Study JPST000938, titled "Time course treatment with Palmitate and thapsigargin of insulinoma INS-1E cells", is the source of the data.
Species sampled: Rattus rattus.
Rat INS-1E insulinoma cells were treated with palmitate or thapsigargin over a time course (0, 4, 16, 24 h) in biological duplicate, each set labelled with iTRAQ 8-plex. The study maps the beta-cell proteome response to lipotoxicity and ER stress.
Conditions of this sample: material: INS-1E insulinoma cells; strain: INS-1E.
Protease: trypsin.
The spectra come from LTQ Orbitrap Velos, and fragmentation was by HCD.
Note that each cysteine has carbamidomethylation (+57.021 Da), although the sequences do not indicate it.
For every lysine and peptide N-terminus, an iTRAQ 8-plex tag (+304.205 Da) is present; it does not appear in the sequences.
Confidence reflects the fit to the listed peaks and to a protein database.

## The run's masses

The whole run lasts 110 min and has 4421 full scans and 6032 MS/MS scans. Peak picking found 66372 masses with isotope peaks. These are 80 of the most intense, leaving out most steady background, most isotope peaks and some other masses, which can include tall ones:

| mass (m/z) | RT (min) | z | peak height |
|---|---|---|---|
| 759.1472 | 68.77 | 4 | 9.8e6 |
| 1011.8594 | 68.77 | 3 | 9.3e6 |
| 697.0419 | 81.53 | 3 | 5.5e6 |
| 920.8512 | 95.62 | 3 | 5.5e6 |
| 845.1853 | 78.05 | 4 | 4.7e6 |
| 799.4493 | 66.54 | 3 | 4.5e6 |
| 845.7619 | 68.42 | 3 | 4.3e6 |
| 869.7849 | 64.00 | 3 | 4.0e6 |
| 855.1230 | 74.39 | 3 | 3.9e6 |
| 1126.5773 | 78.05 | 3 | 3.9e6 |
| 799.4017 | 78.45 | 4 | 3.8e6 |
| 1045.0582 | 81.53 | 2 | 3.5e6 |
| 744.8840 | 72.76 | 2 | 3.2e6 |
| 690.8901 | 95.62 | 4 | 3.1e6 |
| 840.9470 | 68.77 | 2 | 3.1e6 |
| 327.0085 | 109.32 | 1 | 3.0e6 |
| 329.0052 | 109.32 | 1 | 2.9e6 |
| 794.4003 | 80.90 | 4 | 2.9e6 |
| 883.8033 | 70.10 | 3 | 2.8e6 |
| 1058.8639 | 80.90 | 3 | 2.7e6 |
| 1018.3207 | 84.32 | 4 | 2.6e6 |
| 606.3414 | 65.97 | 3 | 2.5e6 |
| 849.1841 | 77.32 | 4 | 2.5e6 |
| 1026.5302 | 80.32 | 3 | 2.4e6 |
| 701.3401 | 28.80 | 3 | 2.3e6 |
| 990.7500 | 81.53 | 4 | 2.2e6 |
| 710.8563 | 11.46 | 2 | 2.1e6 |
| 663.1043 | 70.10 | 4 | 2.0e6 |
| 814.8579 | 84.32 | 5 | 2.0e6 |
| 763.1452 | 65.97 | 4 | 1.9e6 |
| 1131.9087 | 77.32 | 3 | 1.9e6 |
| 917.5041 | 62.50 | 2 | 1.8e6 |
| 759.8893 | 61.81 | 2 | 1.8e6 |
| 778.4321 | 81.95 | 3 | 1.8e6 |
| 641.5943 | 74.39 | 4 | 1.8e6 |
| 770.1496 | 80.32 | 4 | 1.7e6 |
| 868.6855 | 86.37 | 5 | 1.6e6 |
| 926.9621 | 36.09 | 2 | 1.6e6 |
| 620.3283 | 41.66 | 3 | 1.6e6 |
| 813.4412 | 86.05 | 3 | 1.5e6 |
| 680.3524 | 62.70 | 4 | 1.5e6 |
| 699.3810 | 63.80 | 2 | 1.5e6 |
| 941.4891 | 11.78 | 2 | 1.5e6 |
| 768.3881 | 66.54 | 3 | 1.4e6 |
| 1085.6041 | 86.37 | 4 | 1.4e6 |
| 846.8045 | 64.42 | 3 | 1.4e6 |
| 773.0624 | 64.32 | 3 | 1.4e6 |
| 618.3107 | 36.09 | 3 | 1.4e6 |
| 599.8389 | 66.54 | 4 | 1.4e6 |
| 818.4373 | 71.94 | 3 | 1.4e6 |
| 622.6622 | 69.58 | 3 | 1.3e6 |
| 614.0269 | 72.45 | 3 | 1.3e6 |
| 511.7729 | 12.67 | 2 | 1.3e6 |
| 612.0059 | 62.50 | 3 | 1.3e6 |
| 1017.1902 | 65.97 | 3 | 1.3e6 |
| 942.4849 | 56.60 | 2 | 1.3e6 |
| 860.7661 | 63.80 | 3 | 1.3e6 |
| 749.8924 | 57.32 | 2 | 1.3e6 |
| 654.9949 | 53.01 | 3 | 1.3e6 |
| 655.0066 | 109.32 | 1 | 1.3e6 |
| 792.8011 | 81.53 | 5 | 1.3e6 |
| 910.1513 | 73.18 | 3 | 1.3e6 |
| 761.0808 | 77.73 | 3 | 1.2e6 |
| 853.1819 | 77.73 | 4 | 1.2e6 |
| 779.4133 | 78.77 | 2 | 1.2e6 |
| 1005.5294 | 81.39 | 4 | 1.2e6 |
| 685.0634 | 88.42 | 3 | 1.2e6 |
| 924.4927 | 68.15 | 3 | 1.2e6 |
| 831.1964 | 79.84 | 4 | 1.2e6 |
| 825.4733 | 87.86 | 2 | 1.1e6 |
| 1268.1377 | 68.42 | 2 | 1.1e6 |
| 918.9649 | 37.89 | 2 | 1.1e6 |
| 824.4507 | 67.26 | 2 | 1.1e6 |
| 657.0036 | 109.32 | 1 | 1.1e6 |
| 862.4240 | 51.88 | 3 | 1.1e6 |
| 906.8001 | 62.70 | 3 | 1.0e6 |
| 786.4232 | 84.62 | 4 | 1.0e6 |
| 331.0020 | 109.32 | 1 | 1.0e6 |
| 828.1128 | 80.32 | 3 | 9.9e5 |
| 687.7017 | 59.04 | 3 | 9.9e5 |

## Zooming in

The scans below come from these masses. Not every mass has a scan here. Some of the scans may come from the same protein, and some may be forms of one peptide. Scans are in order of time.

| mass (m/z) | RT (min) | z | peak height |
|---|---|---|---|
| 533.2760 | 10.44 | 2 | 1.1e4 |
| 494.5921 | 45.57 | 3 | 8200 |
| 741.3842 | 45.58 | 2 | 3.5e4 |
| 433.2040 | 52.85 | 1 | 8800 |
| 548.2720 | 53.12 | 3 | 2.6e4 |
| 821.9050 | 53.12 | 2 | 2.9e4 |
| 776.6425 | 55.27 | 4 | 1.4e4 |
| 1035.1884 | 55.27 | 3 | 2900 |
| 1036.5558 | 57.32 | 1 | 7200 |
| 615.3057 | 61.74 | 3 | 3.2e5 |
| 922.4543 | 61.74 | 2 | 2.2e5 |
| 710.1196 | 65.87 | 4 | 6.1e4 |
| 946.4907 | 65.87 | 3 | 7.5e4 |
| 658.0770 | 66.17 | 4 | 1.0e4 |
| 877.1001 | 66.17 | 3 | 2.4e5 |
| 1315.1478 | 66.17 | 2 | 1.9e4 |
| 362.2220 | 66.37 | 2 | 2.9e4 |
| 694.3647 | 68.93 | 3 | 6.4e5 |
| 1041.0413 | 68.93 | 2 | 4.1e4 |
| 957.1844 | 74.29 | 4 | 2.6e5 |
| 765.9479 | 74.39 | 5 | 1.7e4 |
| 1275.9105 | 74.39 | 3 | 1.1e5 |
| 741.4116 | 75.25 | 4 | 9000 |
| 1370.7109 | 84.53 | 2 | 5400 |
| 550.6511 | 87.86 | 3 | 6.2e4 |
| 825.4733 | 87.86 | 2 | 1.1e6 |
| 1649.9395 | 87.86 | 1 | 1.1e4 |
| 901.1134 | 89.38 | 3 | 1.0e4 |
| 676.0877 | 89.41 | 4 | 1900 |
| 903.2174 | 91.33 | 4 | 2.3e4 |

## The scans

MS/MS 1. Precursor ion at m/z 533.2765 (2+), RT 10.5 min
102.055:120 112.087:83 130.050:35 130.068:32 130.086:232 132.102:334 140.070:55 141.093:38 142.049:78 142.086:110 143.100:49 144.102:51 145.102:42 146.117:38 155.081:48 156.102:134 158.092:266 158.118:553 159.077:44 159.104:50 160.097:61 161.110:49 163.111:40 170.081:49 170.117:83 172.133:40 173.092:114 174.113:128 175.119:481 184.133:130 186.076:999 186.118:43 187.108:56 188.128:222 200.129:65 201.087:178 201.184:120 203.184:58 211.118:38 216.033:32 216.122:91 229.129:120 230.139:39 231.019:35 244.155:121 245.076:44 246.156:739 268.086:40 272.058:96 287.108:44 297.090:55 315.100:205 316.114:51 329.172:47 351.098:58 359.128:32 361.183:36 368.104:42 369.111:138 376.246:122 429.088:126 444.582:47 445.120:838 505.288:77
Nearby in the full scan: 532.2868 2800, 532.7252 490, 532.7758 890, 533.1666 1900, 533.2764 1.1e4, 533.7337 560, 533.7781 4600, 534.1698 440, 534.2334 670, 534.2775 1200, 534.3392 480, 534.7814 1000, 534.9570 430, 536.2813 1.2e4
Peptide: AEAEDAR
Confidence in the match: almost certain, 99%
Peaks accounted for: 175.12 -> y(1) | 246.16 -> y(2) | 361.18 -> y(3) | 376.25 -> b(1) | 505.29 -> b(2) | 158.09 -> y(1)-NH3 | 229.13 -> y(2)-NH3 | 316.11 -> internal AED | 102.06 -> imm E | 112.09 -> imm R-NH3

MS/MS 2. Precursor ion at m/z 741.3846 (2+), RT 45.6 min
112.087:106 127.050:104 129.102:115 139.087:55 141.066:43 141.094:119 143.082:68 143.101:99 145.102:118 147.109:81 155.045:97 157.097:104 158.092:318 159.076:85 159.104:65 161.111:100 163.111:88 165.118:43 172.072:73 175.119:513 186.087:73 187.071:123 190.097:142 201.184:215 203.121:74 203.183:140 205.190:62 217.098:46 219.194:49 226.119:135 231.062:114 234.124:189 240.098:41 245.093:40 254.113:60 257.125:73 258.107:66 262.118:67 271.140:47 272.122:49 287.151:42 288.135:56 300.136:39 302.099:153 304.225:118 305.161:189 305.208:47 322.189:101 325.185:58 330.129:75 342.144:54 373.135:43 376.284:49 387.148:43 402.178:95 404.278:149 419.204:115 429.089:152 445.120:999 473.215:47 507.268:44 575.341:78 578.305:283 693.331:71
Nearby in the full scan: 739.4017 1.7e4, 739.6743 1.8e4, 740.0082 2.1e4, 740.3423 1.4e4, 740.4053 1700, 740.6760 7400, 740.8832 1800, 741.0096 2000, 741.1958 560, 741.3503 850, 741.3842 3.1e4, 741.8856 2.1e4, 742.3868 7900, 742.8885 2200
Peptide: VNGVDDAANFR
Confidence in the match: almost certain, 99%
Peaks accounted for: 175.12 -> y(1) | 322.19 -> y(2) | 507.27 -> y(4) | 578.31 -> y(5) | 693.33 -> y(6) | 404.28 -> b(1) | 575.34 -> b(3) | 158.09 -> y(1)-NH3 | 305.16 -> y(2)-NH3 | 419.20 -> y(3)-NH3 | 376.28 -> a(1) | 257.13 -> internal AAN | 258.11 -> internal DAA | 271.14 -> internal NGV | 272.12 -> internal GVD | 302.10 -> internal DDA | 330.13 -> internal VDD | 373.14 -> internal DDAA | 387.15 -> internal GVDD | 112.09 -> imm R-NH3 | 305.21 -> whole tag

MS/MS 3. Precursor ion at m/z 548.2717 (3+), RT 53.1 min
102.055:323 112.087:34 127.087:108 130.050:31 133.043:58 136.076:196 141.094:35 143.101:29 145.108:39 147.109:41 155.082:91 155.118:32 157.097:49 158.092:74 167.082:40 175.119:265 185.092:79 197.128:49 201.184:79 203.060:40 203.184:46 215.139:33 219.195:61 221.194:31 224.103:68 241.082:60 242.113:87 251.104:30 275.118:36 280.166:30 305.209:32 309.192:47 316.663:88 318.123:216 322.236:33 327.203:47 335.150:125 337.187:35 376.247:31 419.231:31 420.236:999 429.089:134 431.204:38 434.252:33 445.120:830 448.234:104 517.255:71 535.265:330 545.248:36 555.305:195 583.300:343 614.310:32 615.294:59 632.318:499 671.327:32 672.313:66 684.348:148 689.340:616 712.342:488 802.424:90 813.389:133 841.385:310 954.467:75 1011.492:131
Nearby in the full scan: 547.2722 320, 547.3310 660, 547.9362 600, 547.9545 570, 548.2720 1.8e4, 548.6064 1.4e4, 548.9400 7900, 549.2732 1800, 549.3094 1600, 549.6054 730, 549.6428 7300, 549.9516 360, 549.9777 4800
Peptide: DYEEIGPSICR
Confidence in the match: almost certain, 99%
Peaks accounted for: 175.12 -> y(1) | 335.15 -> y(2) | 448.23 -> y(3) | 535.27 -> y(4) | 632.32 -> y(5) | 316.66 -> y(5) 2+ | 689.34 -> y(6) | 802.42 -> y(7) | 420.24 -> b(1) | 583.30 -> b(2) | 712.34 -> b(3) | 841.39 -> b(4) | 954.47 -> b(5) | 1011.49 -> b(6) | 158.09 -> y(1)-NH3 | 318.12 -> y(2)-NH3 | 431.20 -> y(3)-NH3 | 517.26 -> y(4)-H2O | 614.31 -> y(5)-H2O | 615.29 -> y(5)-NH3 | 671.33 -> y(6)-H2O | 672.31 -> y(6)-NH3 | 555.31 -> a(2) | 684.35 -> a(3) | 813.39 -> a(4) | 127.09 -> internal GP-CO | 155.08 -> internal GP | 157.10 -> internal PS-CO | 167.08 -> internal PS-H2O | 185.09 -> internal PS | 224.10 -> internal GPS-H2O | 242.11 -> internal GPS | 102.06 -> imm E | 112.09 -> imm R-NH3 | 133.04 -> imm C(cam) | 136.08 -> imm Y | 305.21 -> whole tag

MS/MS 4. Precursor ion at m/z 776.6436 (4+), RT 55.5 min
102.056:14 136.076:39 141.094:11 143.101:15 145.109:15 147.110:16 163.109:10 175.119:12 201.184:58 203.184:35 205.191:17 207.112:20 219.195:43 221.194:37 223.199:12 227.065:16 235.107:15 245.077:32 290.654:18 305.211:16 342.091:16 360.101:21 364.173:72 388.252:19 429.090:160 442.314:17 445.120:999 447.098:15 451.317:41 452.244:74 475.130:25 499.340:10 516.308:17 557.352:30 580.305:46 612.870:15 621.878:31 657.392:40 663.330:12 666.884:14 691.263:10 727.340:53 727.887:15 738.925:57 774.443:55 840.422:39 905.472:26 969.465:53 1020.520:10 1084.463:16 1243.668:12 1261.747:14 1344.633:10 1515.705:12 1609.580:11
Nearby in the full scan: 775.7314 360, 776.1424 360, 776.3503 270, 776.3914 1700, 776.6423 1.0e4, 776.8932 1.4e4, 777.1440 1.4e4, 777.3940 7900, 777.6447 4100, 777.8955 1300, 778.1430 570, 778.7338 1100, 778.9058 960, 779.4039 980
Peptide: M[+15.9949]QM[+15.9949]LEDEDDLAYAETEKK
Confidence in the match: almost certain, 99%
Peaks accounted for: 451.32 -> y(1) | 442.31 -> y(2) 2+ | 557.35 -> y(4) 2+ | 621.88 -> y(5) 2+ | 657.39 -> y(6) 2+ | 738.93 -> y(7) 2+ | 774.44 -> y(8) 2+ | 452.24 -> b(1) | 580.31 -> b(2) | 727.34 -> b(3) | 840.42 -> b(4) | 969.47 -> b(5) | 612.87 -> y(5)-H2O 2+ | 516.31 -> b(2)-CH4SO | 905.47 -> b(5)-CH4SO | 342.09 -> internal DED-H2O | 360.10 -> internal DED | 475.13 -> internal DEDD | 102.06 -> imm E | 136.08 -> imm Y | 305.21 -> whole tag

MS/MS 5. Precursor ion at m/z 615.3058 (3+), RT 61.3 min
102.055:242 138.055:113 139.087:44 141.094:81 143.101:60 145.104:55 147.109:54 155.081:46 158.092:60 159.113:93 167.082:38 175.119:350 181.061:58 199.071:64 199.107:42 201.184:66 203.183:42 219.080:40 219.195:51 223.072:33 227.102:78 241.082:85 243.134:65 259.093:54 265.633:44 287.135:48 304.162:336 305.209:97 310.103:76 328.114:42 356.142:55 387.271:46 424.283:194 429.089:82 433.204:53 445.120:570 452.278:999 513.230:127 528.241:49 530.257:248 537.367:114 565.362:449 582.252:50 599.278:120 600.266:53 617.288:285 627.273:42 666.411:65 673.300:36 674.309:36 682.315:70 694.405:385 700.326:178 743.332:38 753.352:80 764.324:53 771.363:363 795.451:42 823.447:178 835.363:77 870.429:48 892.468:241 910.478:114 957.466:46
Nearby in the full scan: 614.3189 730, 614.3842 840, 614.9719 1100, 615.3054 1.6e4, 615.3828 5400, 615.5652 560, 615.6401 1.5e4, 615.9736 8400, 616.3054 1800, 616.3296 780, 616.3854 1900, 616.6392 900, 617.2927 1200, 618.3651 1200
Peptide: FLEESVAM[+15.9949]SPEER
Confidence in the match: almost certain, 99%
Peaks accounted for: 175.12 -> y(1) | 304.16 -> y(2) | 433.20 -> y(3) | 530.26 -> y(4) | 265.63 -> y(4) 2+ | 617.29 -> y(5) | 764.32 -> y(6) | 835.36 -> y(7) | 452.28 -> b(1) | 565.36 -> b(2) | 694.41 -> b(3) | 823.45 -> b(4) | 910.48 -> b(5) | 158.09 -> y(1)-NH3 | 287.14 -> y(2)-NH3 | 513.23 -> y(4)-NH3 | 599.28 -> y(5)-H2O | 600.27 -> y(5)-NH3 | 700.33 -> y(6)-CH4SO | 771.36 -> y(7)-CH4SO | 870.43 -> y(8)-CH4SO | 957.47 -> y(9)-CH4SO | 892.47 -> b(5)-H2O | 424.28 -> a(1) | 537.37 -> a(2) | 666.41 -> a(3) | 795.45 -> a(4) | 199.11 -> internal PE-CO | 219.08 -> internal AM[+15.9949] | 227.10 -> internal PE | 241.08 -> internal EE-H2O | 243.13 -> internal LE | 259.09 -> internal EE | 356.14 -> internal PEE | 102.06 -> imm E | 305.21 -> whole tag

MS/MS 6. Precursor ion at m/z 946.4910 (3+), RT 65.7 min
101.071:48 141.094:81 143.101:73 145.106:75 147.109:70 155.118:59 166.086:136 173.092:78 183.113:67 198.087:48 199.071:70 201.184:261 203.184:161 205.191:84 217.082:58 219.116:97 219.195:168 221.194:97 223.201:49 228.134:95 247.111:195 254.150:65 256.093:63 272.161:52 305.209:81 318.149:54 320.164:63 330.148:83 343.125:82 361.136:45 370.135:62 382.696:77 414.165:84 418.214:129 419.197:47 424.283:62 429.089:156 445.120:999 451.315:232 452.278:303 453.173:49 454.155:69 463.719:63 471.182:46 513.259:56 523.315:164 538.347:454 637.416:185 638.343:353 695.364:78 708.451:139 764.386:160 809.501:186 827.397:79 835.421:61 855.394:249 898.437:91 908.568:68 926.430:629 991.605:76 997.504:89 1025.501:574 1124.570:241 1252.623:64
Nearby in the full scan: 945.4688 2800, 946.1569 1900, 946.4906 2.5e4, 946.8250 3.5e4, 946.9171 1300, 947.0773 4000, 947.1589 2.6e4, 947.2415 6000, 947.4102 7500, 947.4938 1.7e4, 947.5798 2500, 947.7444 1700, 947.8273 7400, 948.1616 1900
Peptide: FADGCAVVQSGDTAVM[+15.9949]VTAVSK
Confidence in the match: almost certain, 99%
Peaks accounted for: 451.32 -> y(1) | 538.35 -> y(2) | 637.42 -> y(3) | 708.45 -> y(4) | 809.50 -> y(5) | 908.57 -> y(6) | 452.28 -> b(1) | 523.32 -> b(2) | 638.34 -> b(3) | 695.36 -> b(4) | 855.39 -> b(5) | 926.43 -> b(6) | 1025.50 -> b(7) | 1124.57 -> b(8) | 1252.62 -> b(9) | 991.61 -> y(7)-CH4SO | 424.28 -> a(1) | 827.40 -> a(5) | 898.44 -> a(6) | 997.50 -> a(7) | 173.09 -> internal TA | 199.07 -> internal DT-H2O | 217.08 -> internal DT | 219.12 -> internal VM[+15.9949]-CO | 228.13 -> internal VQ | 247.11 -> internal VM[+15.9949] | 254.15 -> internal TAV-H2O | 272.16 -> internal TAV | 318.15 -> internal AVM[+15.9949] | 361.14 -> internal SGDT | 419.20 -> internal TAVM[+15.9949] | 101.07 -> imm Q | 305.21 -> whole tag

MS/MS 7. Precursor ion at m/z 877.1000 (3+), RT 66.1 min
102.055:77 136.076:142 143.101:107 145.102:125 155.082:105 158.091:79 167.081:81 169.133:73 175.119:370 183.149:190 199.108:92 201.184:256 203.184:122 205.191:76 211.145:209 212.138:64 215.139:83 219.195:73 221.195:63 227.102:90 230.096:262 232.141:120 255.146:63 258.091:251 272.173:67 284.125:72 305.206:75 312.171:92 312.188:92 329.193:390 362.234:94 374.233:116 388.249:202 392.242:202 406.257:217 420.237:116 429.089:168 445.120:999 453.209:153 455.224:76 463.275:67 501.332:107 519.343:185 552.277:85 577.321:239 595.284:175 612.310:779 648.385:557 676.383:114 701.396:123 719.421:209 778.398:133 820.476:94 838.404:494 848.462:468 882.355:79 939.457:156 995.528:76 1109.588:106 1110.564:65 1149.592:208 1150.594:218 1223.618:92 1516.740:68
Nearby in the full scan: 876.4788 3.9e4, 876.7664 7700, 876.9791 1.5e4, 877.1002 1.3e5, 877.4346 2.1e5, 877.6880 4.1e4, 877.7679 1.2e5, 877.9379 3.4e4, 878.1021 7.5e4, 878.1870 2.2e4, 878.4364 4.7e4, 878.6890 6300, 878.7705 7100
Peptide: TLEAEFNNPCPLTPEPGEGPR
Confidence in the match: almost certain, 99%
Peaks accounted for: 175.12 -> y(1) | 272.17 -> y(2) | 329.19 -> y(3) | 612.31 -> y(6) | 838.40 -> y(8) | 939.46 -> y(9) | 1149.59 -> y(11) | 406.26 -> b(1) | 519.34 -> b(2) | 648.39 -> b(3) | 719.42 -> b(4) | 848.46 -> b(5) | 995.53 -> b(6) | 1109.59 -> b(7) | 1223.62 -> b(8) | 158.09 -> y(1)-NH3 | 255.15 -> y(2)-NH3 | 312.17 -> y(3)-NH3 | 595.28 -> y(6)-NH3 | 501.33 -> b(2)-H2O | 820.48 -> a(5) | 155.08 -> internal PG | 183.15 -> internal PL-CO | 199.11 -> internal TP | 211.15 -> internal PL | 215.14 -> internal LT | 227.10 -> internal PE | 230.10 -> internal PC-CO | 258.09 -> internal PC | 284.13 -> internal EPG | 312.19 -> internal PLT | 102.06 -> imm E | 1150.59 -> y(11) isotope

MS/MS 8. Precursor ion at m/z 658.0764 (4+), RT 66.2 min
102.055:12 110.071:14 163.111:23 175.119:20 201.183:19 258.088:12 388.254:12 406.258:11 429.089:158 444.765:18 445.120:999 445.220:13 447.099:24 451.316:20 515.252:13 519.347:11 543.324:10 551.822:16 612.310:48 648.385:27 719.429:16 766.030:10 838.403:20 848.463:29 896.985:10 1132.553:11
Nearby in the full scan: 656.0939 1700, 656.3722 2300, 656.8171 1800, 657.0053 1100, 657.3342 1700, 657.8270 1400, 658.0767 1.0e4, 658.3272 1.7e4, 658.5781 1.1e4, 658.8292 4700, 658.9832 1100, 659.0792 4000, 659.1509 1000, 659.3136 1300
The same neutral mass as scan 7, at another charge and at about the same time. Shared peaks include scan 7's b(1), b(2), b(3), b(4), b(5), y(1), y(6) and y(8).
Peptide: TLEAEFNNPCPLTPEPGEGPR
Confidence in the match: highly likely, 90%
Peaks accounted for: 175.12 -> y(1) | 515.25 -> y(5) | 612.31 -> y(6) | 838.40 -> y(8) | 406.26 -> b(1) | 519.35 -> b(2) | 648.39 -> b(3) | 719.43 -> b(4) | 848.46 -> b(5) | 1132.55 -> y(11)-NH3 | 102.06 -> imm E

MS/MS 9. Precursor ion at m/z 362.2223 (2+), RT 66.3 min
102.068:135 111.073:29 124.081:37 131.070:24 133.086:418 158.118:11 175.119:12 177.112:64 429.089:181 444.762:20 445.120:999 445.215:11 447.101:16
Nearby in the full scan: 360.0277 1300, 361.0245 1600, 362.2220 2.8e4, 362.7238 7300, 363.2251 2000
Peptide: not identified

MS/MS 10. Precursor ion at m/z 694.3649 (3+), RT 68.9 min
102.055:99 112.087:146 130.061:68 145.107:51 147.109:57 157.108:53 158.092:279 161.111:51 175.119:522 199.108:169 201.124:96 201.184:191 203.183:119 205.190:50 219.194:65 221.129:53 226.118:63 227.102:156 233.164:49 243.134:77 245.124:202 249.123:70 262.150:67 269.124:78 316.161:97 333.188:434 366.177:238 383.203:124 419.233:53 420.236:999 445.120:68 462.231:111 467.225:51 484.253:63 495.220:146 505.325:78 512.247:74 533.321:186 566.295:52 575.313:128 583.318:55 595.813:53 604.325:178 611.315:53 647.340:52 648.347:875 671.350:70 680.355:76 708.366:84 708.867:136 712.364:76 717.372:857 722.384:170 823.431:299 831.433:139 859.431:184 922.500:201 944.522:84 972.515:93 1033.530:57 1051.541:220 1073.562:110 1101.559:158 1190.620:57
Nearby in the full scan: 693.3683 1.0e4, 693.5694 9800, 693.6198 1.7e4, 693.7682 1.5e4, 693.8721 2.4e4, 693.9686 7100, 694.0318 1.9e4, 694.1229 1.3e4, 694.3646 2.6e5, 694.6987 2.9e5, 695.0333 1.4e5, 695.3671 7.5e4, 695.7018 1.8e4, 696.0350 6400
Peptide: DLDPEREVTFLEASR
Confidence in the match: almost certain, 99%
Peaks accounted for: 175.12 -> y(1) | 262.15 -> y(2) | 333.19 -> y(3) | 462.23 -> y(4) | 575.31 -> y(5) | 722.38 -> y(6) | 823.43 -> y(7) | 922.50 -> y(8) | 1051.54 -> y(9) | 604.33 -> y(10) 2+ | 717.37 -> y(12) 2+ | 831.43 -> y(14) 2+ | 420.24 -> b(1) | 533.32 -> b(2) | 648.35 -> b(3) | 680.36 -> b(9) 2+ | 157.11 -> y(1)-H2O | 158.09 -> y(1)-NH3 | 245.12 -> y(2)-NH3 | 316.16 -> y(3)-NH3 | 1033.53 -> y(9)-H2O | 1190.62 -> y(10)-NH3 | 595.81 -> y(10)-NH3 2+ | 708.37 -> y(12)-H2O 2+ | 708.87 -> y(12)-NH3 2+ | 671.35 -> b(9)-H2O 2+ | 505.33 -> a(2) | 199.11 -> internal PE-CO | 201.12 -> internal VT | 221.13 -> internal TF-CO | 227.10 -> internal PE | 243.13 -> internal LE | 249.12 -> internal TF | 383.20 -> internal PER | 512.25 -> internal PERE | 611.32 -> internal PEREV | 712.36 -> internal PEREVT | 102.06 -> imm E | 112.09 -> imm R-NH3

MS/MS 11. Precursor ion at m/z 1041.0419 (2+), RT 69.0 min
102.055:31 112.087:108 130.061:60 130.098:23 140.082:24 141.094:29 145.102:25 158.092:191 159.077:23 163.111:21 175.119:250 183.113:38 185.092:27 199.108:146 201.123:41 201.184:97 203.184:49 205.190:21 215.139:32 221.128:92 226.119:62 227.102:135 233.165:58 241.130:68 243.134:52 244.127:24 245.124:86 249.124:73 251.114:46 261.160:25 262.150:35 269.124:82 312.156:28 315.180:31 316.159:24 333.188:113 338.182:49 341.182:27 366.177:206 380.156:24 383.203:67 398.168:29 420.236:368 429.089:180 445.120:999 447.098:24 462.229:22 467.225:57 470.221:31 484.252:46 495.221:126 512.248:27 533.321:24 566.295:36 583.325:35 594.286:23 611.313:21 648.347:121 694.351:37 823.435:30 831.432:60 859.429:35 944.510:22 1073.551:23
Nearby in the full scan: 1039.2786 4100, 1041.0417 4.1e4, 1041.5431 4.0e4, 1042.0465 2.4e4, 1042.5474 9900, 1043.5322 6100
The same neutral mass as scan 10, in a different charge state and at about the same time. Shared peaks include that scan's b(2), b(3), y(1), y(2), y(3), y(4), y(7) and y(14) 2+.
Peptide: DLDPEREVTFLEASR
Confidence in the match: almost certain, 99%
Peaks accounted for: 175.12 -> y(1) | 262.15 -> y(2) | 333.19 -> y(3) | 462.23 -> y(4) | 823.44 -> y(7) | 831.43 -> y(14) 2+ | 420.24 -> b(1) | 533.32 -> b(2) | 648.35 -> b(3) | 158.09 -> y(1)-NH3 | 245.12 -> y(2)-NH3 | 315.18 -> y(3)-H2O | 316.16 -> y(3)-NH3 | 383.20 -> internal PER | 512.25 -> internal PERE | 611.31 -> internal PEREV | 102.06 -> imm E | 112.09 -> imm R-NH3

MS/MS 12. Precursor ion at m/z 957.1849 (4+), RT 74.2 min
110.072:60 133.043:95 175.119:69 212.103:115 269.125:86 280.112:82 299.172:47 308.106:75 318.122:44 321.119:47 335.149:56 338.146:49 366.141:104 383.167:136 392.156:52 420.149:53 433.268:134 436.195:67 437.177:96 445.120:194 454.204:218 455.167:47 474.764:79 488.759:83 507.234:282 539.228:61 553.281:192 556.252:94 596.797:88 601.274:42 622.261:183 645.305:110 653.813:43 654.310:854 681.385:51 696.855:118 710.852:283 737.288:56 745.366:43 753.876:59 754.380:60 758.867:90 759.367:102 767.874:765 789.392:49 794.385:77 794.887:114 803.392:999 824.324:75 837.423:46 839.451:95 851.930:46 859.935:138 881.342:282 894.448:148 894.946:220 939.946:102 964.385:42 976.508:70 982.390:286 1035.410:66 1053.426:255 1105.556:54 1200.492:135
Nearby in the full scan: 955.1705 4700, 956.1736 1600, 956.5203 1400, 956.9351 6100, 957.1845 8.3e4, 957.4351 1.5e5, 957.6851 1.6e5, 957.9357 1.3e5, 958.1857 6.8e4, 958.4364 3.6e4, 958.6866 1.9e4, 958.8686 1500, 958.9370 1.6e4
Peptide: QTFTGHESDINAICFFPNGNAFATGSDDATCR
Confidence in the match: almost certain, 99%
Peaks accounted for: 175.12 -> y(1) | 335.15 -> y(2) | 436.20 -> y(3) | 507.23 -> y(4) | 622.26 -> y(5) | 737.29 -> y(6) | 824.32 -> y(7) | 881.34 -> y(8) | 982.39 -> y(9) | 1053.43 -> y(10) | 1200.49 -> y(11) | 433.27 -> b(1) | 681.39 -> b(3) | 839.45 -> b(5) | 976.51 -> b(6) | 488.76 -> b(6) 2+ | 1105.56 -> b(7) | 553.28 -> b(7) 2+ | 596.80 -> b(8) 2+ | 654.31 -> b(9) 2+ | 710.85 -> b(10) 2+ | 767.87 -> b(11) 2+ | 803.39 -> b(12) 2+ | 859.94 -> b(13) 2+ | 939.95 -> b(14) 2+ | 318.12 -> y(2)-NH3 | 964.39 -> y(9)-H2O | 1035.41 -> y(10)-H2O | 645.31 -> b(9)-H2O 2+ | 758.87 -> b(11)-H2O 2+ | 759.37 -> b(11)-NH3 2+ | 794.39 -> b(12)-H2O 2+ | 794.89 -> b(12)-NH3 2+ | 212.10 -> internal PN | 269.13 -> internal PNG | 280.11 -> internal CF-CO | 299.17 -> internal INA | 308.11 -> internal CF | 383.17 -> internal PNGN | 454.20 -> internal PNGNA | 455.17 -> internal CFF | 601.27 -> internal PNGNAF | 110.07 -> imm H | 133.04 -> imm C(cam)

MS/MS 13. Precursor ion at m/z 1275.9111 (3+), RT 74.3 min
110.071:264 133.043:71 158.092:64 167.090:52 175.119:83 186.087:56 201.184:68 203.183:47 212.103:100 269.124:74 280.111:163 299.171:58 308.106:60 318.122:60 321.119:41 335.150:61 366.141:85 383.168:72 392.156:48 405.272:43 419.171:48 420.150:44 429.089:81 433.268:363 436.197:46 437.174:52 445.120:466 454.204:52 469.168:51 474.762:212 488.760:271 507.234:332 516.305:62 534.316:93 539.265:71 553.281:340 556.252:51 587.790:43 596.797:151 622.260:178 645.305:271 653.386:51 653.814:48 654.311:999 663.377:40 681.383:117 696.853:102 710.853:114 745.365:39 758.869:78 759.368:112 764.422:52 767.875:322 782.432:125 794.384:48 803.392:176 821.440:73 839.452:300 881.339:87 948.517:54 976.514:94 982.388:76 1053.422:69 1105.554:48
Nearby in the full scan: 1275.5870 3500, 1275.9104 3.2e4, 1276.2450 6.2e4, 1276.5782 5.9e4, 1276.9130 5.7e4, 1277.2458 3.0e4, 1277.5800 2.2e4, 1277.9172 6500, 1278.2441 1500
The same neutral mass as scan 12, at another charge and at about the same time. Shared peaks include scan 12's y(1), y(2), y(3), y(4), y(5), y(8), y(9) and y(10).
Peptide: QTFTGHESDINAICFFPNGNAFATGSDDATCR
Confidence in the match: almost certain, 99%
Peaks accounted for: 175.12 -> y(1) | 335.15 -> y(2) | 436.20 -> y(3) | 507.23 -> y(4) | 622.26 -> y(5) | 881.34 -> y(8) | 982.39 -> y(9) | 1053.42 -> y(10) | 433.27 -> b(1) | 534.32 -> b(2) | 681.38 -> b(3) | 782.43 -> b(4) | 839.45 -> b(5) | 976.51 -> b(6) | 488.76 -> b(6) 2+ | 1105.55 -> b(7) | 553.28 -> b(7) 2+ | 596.80 -> b(8) 2+ | 654.31 -> b(9) 2+ | 710.85 -> b(10) 2+ | 767.88 -> b(11) 2+ | 803.39 -> b(12) 2+ | 158.09 -> y(1)-NH3 | 318.12 -> y(2)-NH3 | 419.17 -> y(3)-NH3 | 516.31 -> b(2)-H2O | 663.38 -> b(3)-H2O | 764.42 -> b(4)-H2O | 821.44 -> b(5)-H2O | 587.79 -> b(8)-H2O 2+ | 645.31 -> b(9)-H2O 2+ | 758.87 -> b(11)-H2O 2+ | 794.38 -> b(12)-H2O 2+ | 405.27 -> a(1) | 653.39 -> a(3) | 948.52 -> a(6) | 186.09 -> internal NA | 212.10 -> internal PN | 269.12 -> internal PNG | 280.11 -> internal CF-CO | 299.17 -> internal INA | 308.11 -> internal CF | 383.17 -> internal PNGN | 454.20 -> internal PNGNA | 469.17 -> internal HESD | 110.07 -> imm H | 133.04 -> imm C(cam) | 759.37 -> b(11)-H2O 2+ isotope

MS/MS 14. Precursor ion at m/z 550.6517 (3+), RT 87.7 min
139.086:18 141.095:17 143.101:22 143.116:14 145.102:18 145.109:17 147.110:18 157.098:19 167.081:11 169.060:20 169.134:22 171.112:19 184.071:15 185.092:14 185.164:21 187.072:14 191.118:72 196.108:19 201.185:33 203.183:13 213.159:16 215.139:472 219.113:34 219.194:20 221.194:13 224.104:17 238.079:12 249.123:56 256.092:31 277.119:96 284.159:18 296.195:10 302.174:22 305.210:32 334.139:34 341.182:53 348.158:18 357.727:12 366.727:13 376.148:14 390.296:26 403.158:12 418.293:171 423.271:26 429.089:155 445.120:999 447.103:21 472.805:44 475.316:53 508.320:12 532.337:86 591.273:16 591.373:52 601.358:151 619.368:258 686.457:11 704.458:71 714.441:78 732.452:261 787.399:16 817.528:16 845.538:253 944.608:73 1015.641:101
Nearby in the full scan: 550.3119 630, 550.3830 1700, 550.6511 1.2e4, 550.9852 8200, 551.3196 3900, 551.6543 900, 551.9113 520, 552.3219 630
Peptide: LGGSLIVAFEGSPV
Confidence in the match: almost certain, 99%
Peaks accounted for: 215.14 -> y(2) | 302.17 -> y(3) | 418.29 -> b(1) | 475.32 -> b(2) | 532.34 -> b(3) | 619.37 -> b(4) | 732.45 -> b(5) | 845.54 -> b(6) | 944.61 -> b(7) | 1015.64 -> b(8) | 284.16 -> y(3)-H2O | 341.18 -> y(4)-H2O | 787.40 -> y(8)-H2O | 601.36 -> b(4)-H2O | 714.44 -> b(5)-H2O | 390.30 -> a(1) | 591.37 -> a(4) | 704.46 -> a(5) | 143.12 -> internal VA-CO | 157.10 -> internal SP-CO | 167.08 -> internal SP-H2O | 169.06 -> internal EG-H2O | 171.11 -> internal VA | 185.09 -> internal SP | 185.16 -> internal IV-CO | 187.07 -> internal EG | 191.12 -> internal AF-CO | 213.16 -> internal IV | 219.11 -> internal AF | 249.12 -> internal FE-CO | 277.12 -> internal FE | 334.14 -> internal FEG | 348.16 -> internal AFE | 305.21 -> whole tag

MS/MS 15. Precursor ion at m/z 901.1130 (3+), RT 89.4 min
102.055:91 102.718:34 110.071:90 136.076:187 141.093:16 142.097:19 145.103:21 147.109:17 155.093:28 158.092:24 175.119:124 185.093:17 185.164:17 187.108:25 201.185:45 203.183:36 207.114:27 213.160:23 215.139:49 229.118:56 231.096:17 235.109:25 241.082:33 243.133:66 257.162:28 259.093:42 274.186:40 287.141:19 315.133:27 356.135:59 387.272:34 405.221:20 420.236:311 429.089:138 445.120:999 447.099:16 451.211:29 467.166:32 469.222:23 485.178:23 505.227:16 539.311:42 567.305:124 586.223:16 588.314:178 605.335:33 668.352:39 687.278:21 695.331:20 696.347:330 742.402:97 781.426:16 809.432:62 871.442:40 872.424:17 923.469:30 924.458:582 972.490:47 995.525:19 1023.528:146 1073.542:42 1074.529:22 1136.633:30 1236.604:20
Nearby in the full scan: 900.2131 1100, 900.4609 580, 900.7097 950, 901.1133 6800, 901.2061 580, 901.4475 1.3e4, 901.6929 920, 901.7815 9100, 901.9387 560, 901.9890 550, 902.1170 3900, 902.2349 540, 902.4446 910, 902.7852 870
Peptide: DFELDVLEEAYTTEHW[+31.9898]LVR
Confidence in the match: highly likely, 90%
Peaks accounted for: 175.12 -> y(1) | 274.19 -> y(2) | 387.27 -> y(3) | 605.34 -> y(4) | 742.40 -> y(5) | 871.44 -> y(6) | 972.49 -> y(7) | 1073.54 -> y(8) | 1236.60 -> y(9) | 420.24 -> b(1) | 567.31 -> b(2) | 696.35 -> b(3) | 809.43 -> b(4) | 924.46 -> b(5) | 1023.53 -> b(6) | 1136.63 -> b(7) | 158.09 -> y(1)-NH3 | 257.16 -> y(2)-NH3 | 588.31 -> y(4)-NH3 | 539.31 -> a(2) | 668.35 -> a(3) | 995.53 -> a(6) | 185.16 -> internal VL-CO | 207.11 -> internal AY-CO | 213.16 -> internal VL | 215.14 -> internal EL-CO | 229.12 -> internal LD | 231.10 -> internal TE | 235.11 -> internal AY | 241.08 -> internal EE-H2O | 243.13 -> internal EL | 259.09 -> internal EE | 356.14 -> internal HW[+31.9898] | 467.17 -> internal EHW[+31.9898]-H2O | 469.22 -> internal HW[+31.9898]L | 485.18 -> internal EHW[+31.9898] | 505.23 -> internal FELD | 586.22 -> internal TEHW[+31.9898] | 102.06 -> imm E | 110.07 -> imm H | 136.08 -> imm Y | 1074.53 -> y(8) isotope

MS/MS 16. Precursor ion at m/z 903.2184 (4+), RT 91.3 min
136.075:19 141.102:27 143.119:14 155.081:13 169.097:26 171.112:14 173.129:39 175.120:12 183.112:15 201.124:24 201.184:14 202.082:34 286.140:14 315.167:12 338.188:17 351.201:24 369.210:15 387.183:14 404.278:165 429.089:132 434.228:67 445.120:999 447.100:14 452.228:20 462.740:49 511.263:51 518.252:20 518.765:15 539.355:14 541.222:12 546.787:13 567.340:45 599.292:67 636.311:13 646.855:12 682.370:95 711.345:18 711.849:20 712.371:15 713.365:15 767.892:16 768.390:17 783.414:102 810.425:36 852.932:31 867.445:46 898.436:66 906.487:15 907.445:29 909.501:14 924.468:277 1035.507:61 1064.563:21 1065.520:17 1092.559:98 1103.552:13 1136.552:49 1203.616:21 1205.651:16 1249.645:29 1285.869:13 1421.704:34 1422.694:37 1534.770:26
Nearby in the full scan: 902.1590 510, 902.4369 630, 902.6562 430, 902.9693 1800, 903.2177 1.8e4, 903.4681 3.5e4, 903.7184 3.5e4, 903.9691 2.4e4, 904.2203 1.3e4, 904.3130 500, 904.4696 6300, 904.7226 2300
Peptide: VYDQGGPALSLNSGELGLLGDLTHDAIFNYR
Confidence in the match: almost certain, 99%
Peaks accounted for: 175.12 -> y(1) | 338.19 -> y(2) | 452.23 -> y(3) | 599.29 -> y(4) | 712.37 -> y(5) | 783.41 -> y(6) | 898.44 -> y(7) | 1035.51 -> y(8) | 518.25 -> y(8) 2+ | 1136.55 -> y(9) | 1249.65 -> y(10) | 1421.70 -> y(12) | 711.35 -> y(12) 2+ | 1534.77 -> y(13) | 767.89 -> y(13) 2+ | 852.93 -> y(15) 2+ | 909.50 -> y(16) 2+ | 404.28 -> b(1) | 567.34 -> b(2) | 682.37 -> b(3) | 810.43 -> b(4) | 867.45 -> b(5) | 924.47 -> b(6) | 1092.56 -> b(8) | 1205.65 -> b(9) | 906.49 -> b(6)-H2O | 907.45 -> b(6)-NH3 | 539.36 -> a(2) | 1064.56 -> a(8) | 141.10 -> internal PA-CO | 143.12 -> internal LG-CO | 155.08 -> internal GP | 169.10 -> internal PA | 171.11 -> internal LG | 173.13 -> internal LS-CO | 183.11 -> internal LS-H2O | 201.12 -> internal LS | 202.08 -> internal NS | 286.14 -> internal LGD | 315.17 -> internal SLN | 369.21 -> internal PALS | 387.18 -> internal SGEL | 136.08 -> imm Y | 711.85 -> y(12) 2+ isotope | 768.39 -> y(13) 2+ isotope | 1422.69 -> y(12) isotope

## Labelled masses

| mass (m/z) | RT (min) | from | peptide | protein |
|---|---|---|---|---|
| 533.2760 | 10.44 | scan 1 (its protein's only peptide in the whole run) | AEAEDAR | Spag9 (rests on one peptide) |
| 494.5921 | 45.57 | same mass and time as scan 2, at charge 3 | VNGVDDAANFR | Myo1b |
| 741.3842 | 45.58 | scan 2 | VNGVDDAANFR | Myo1b |
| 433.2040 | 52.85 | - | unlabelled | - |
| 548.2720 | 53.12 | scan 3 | DYEEIGPSICR | Actr3 |
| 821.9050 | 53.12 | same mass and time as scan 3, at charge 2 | DYEEIGPSICR | Actr3 |
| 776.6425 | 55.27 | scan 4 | M[+15.9949]QM[+15.9949]LEDEDDLAYAETEKK | Dync1h1 |
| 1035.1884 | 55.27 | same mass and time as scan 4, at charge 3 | M[+15.9949]QM[+15.9949]LEDEDDLAYAETEKK | Dync1h1 |
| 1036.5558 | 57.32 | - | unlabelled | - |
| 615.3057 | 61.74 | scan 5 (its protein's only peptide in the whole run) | FLEESVAM[+15.9949]SPEER | Uchl3 (rests on one peptide) |
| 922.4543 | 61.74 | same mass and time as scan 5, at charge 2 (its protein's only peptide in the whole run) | FLEESVAM[+15.9949]SPEER | Uchl3 (rests on one peptide) |
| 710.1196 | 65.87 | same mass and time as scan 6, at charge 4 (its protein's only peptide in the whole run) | FADGCAVVQSGDTAVM[+15.9949]VTAVSK | Pnpt1 (rests on one peptide) |
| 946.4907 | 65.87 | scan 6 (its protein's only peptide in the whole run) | FADGCAVVQSGDTAVM[+15.9949]VTAVSK | Pnpt1 (rests on one peptide) |
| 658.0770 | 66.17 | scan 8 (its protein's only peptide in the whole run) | TLEAEFNNPCPLTPEPGEGPR | Shtn1 (rests on one peptide) |
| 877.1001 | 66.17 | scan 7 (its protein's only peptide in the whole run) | TLEAEFNNPCPLTPEPGEGPR | Shtn1 (rests on one peptide) |
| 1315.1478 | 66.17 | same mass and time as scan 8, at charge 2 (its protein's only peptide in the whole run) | TLEAEFNNPCPLTPEPGEGPR | Shtn1 (rests on one peptide) |
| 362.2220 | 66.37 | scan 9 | unlabelled | - |
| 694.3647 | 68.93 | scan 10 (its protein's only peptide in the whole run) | DLDPEREVTFLEASR | Rab4b (rests on one peptide) |
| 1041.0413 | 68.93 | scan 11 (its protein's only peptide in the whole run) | DLDPEREVTFLEASR | Rab4b (rests on one peptide) |
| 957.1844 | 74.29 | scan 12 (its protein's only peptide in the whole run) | QTFTGHESDINAICFFPNGNAFATGSDDATCR | Gnb1 (rests on one peptide) |
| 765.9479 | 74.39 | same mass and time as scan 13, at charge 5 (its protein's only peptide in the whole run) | QTFTGHESDINAICFFPNGNAFATGSDDATCR | Gnb1 (rests on one peptide) |
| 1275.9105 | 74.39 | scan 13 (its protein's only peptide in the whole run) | QTFTGHESDINAICFFPNGNAFATGSDDATCR | Gnb1 (rests on one peptide) |
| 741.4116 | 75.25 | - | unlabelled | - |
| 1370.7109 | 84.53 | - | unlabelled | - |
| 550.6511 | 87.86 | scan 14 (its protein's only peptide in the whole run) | LGGSLIVAFEGSPV | Dstn (rests on one peptide) |
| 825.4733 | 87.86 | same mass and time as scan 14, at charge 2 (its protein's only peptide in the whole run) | LGGSLIVAFEGSPV | Dstn (rests on one peptide) |
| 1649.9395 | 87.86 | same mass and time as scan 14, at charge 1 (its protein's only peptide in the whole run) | LGGSLIVAFEGSPV | Dstn (rests on one peptide) |
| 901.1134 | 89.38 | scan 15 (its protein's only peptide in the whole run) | DFELDVLEEAYTTEHW[+31.9898]LVR | Stt3a (rests on one peptide) |
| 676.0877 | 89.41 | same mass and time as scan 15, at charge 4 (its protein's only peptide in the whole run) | DFELDVLEEAYTTEHW[+31.9898]LVR | Stt3a (rests on one peptide) |
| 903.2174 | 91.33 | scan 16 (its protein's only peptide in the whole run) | VYDQGGPALSLNSGELGLLGDLTHDAIFNYR | Fv1 (rests on one peptide) |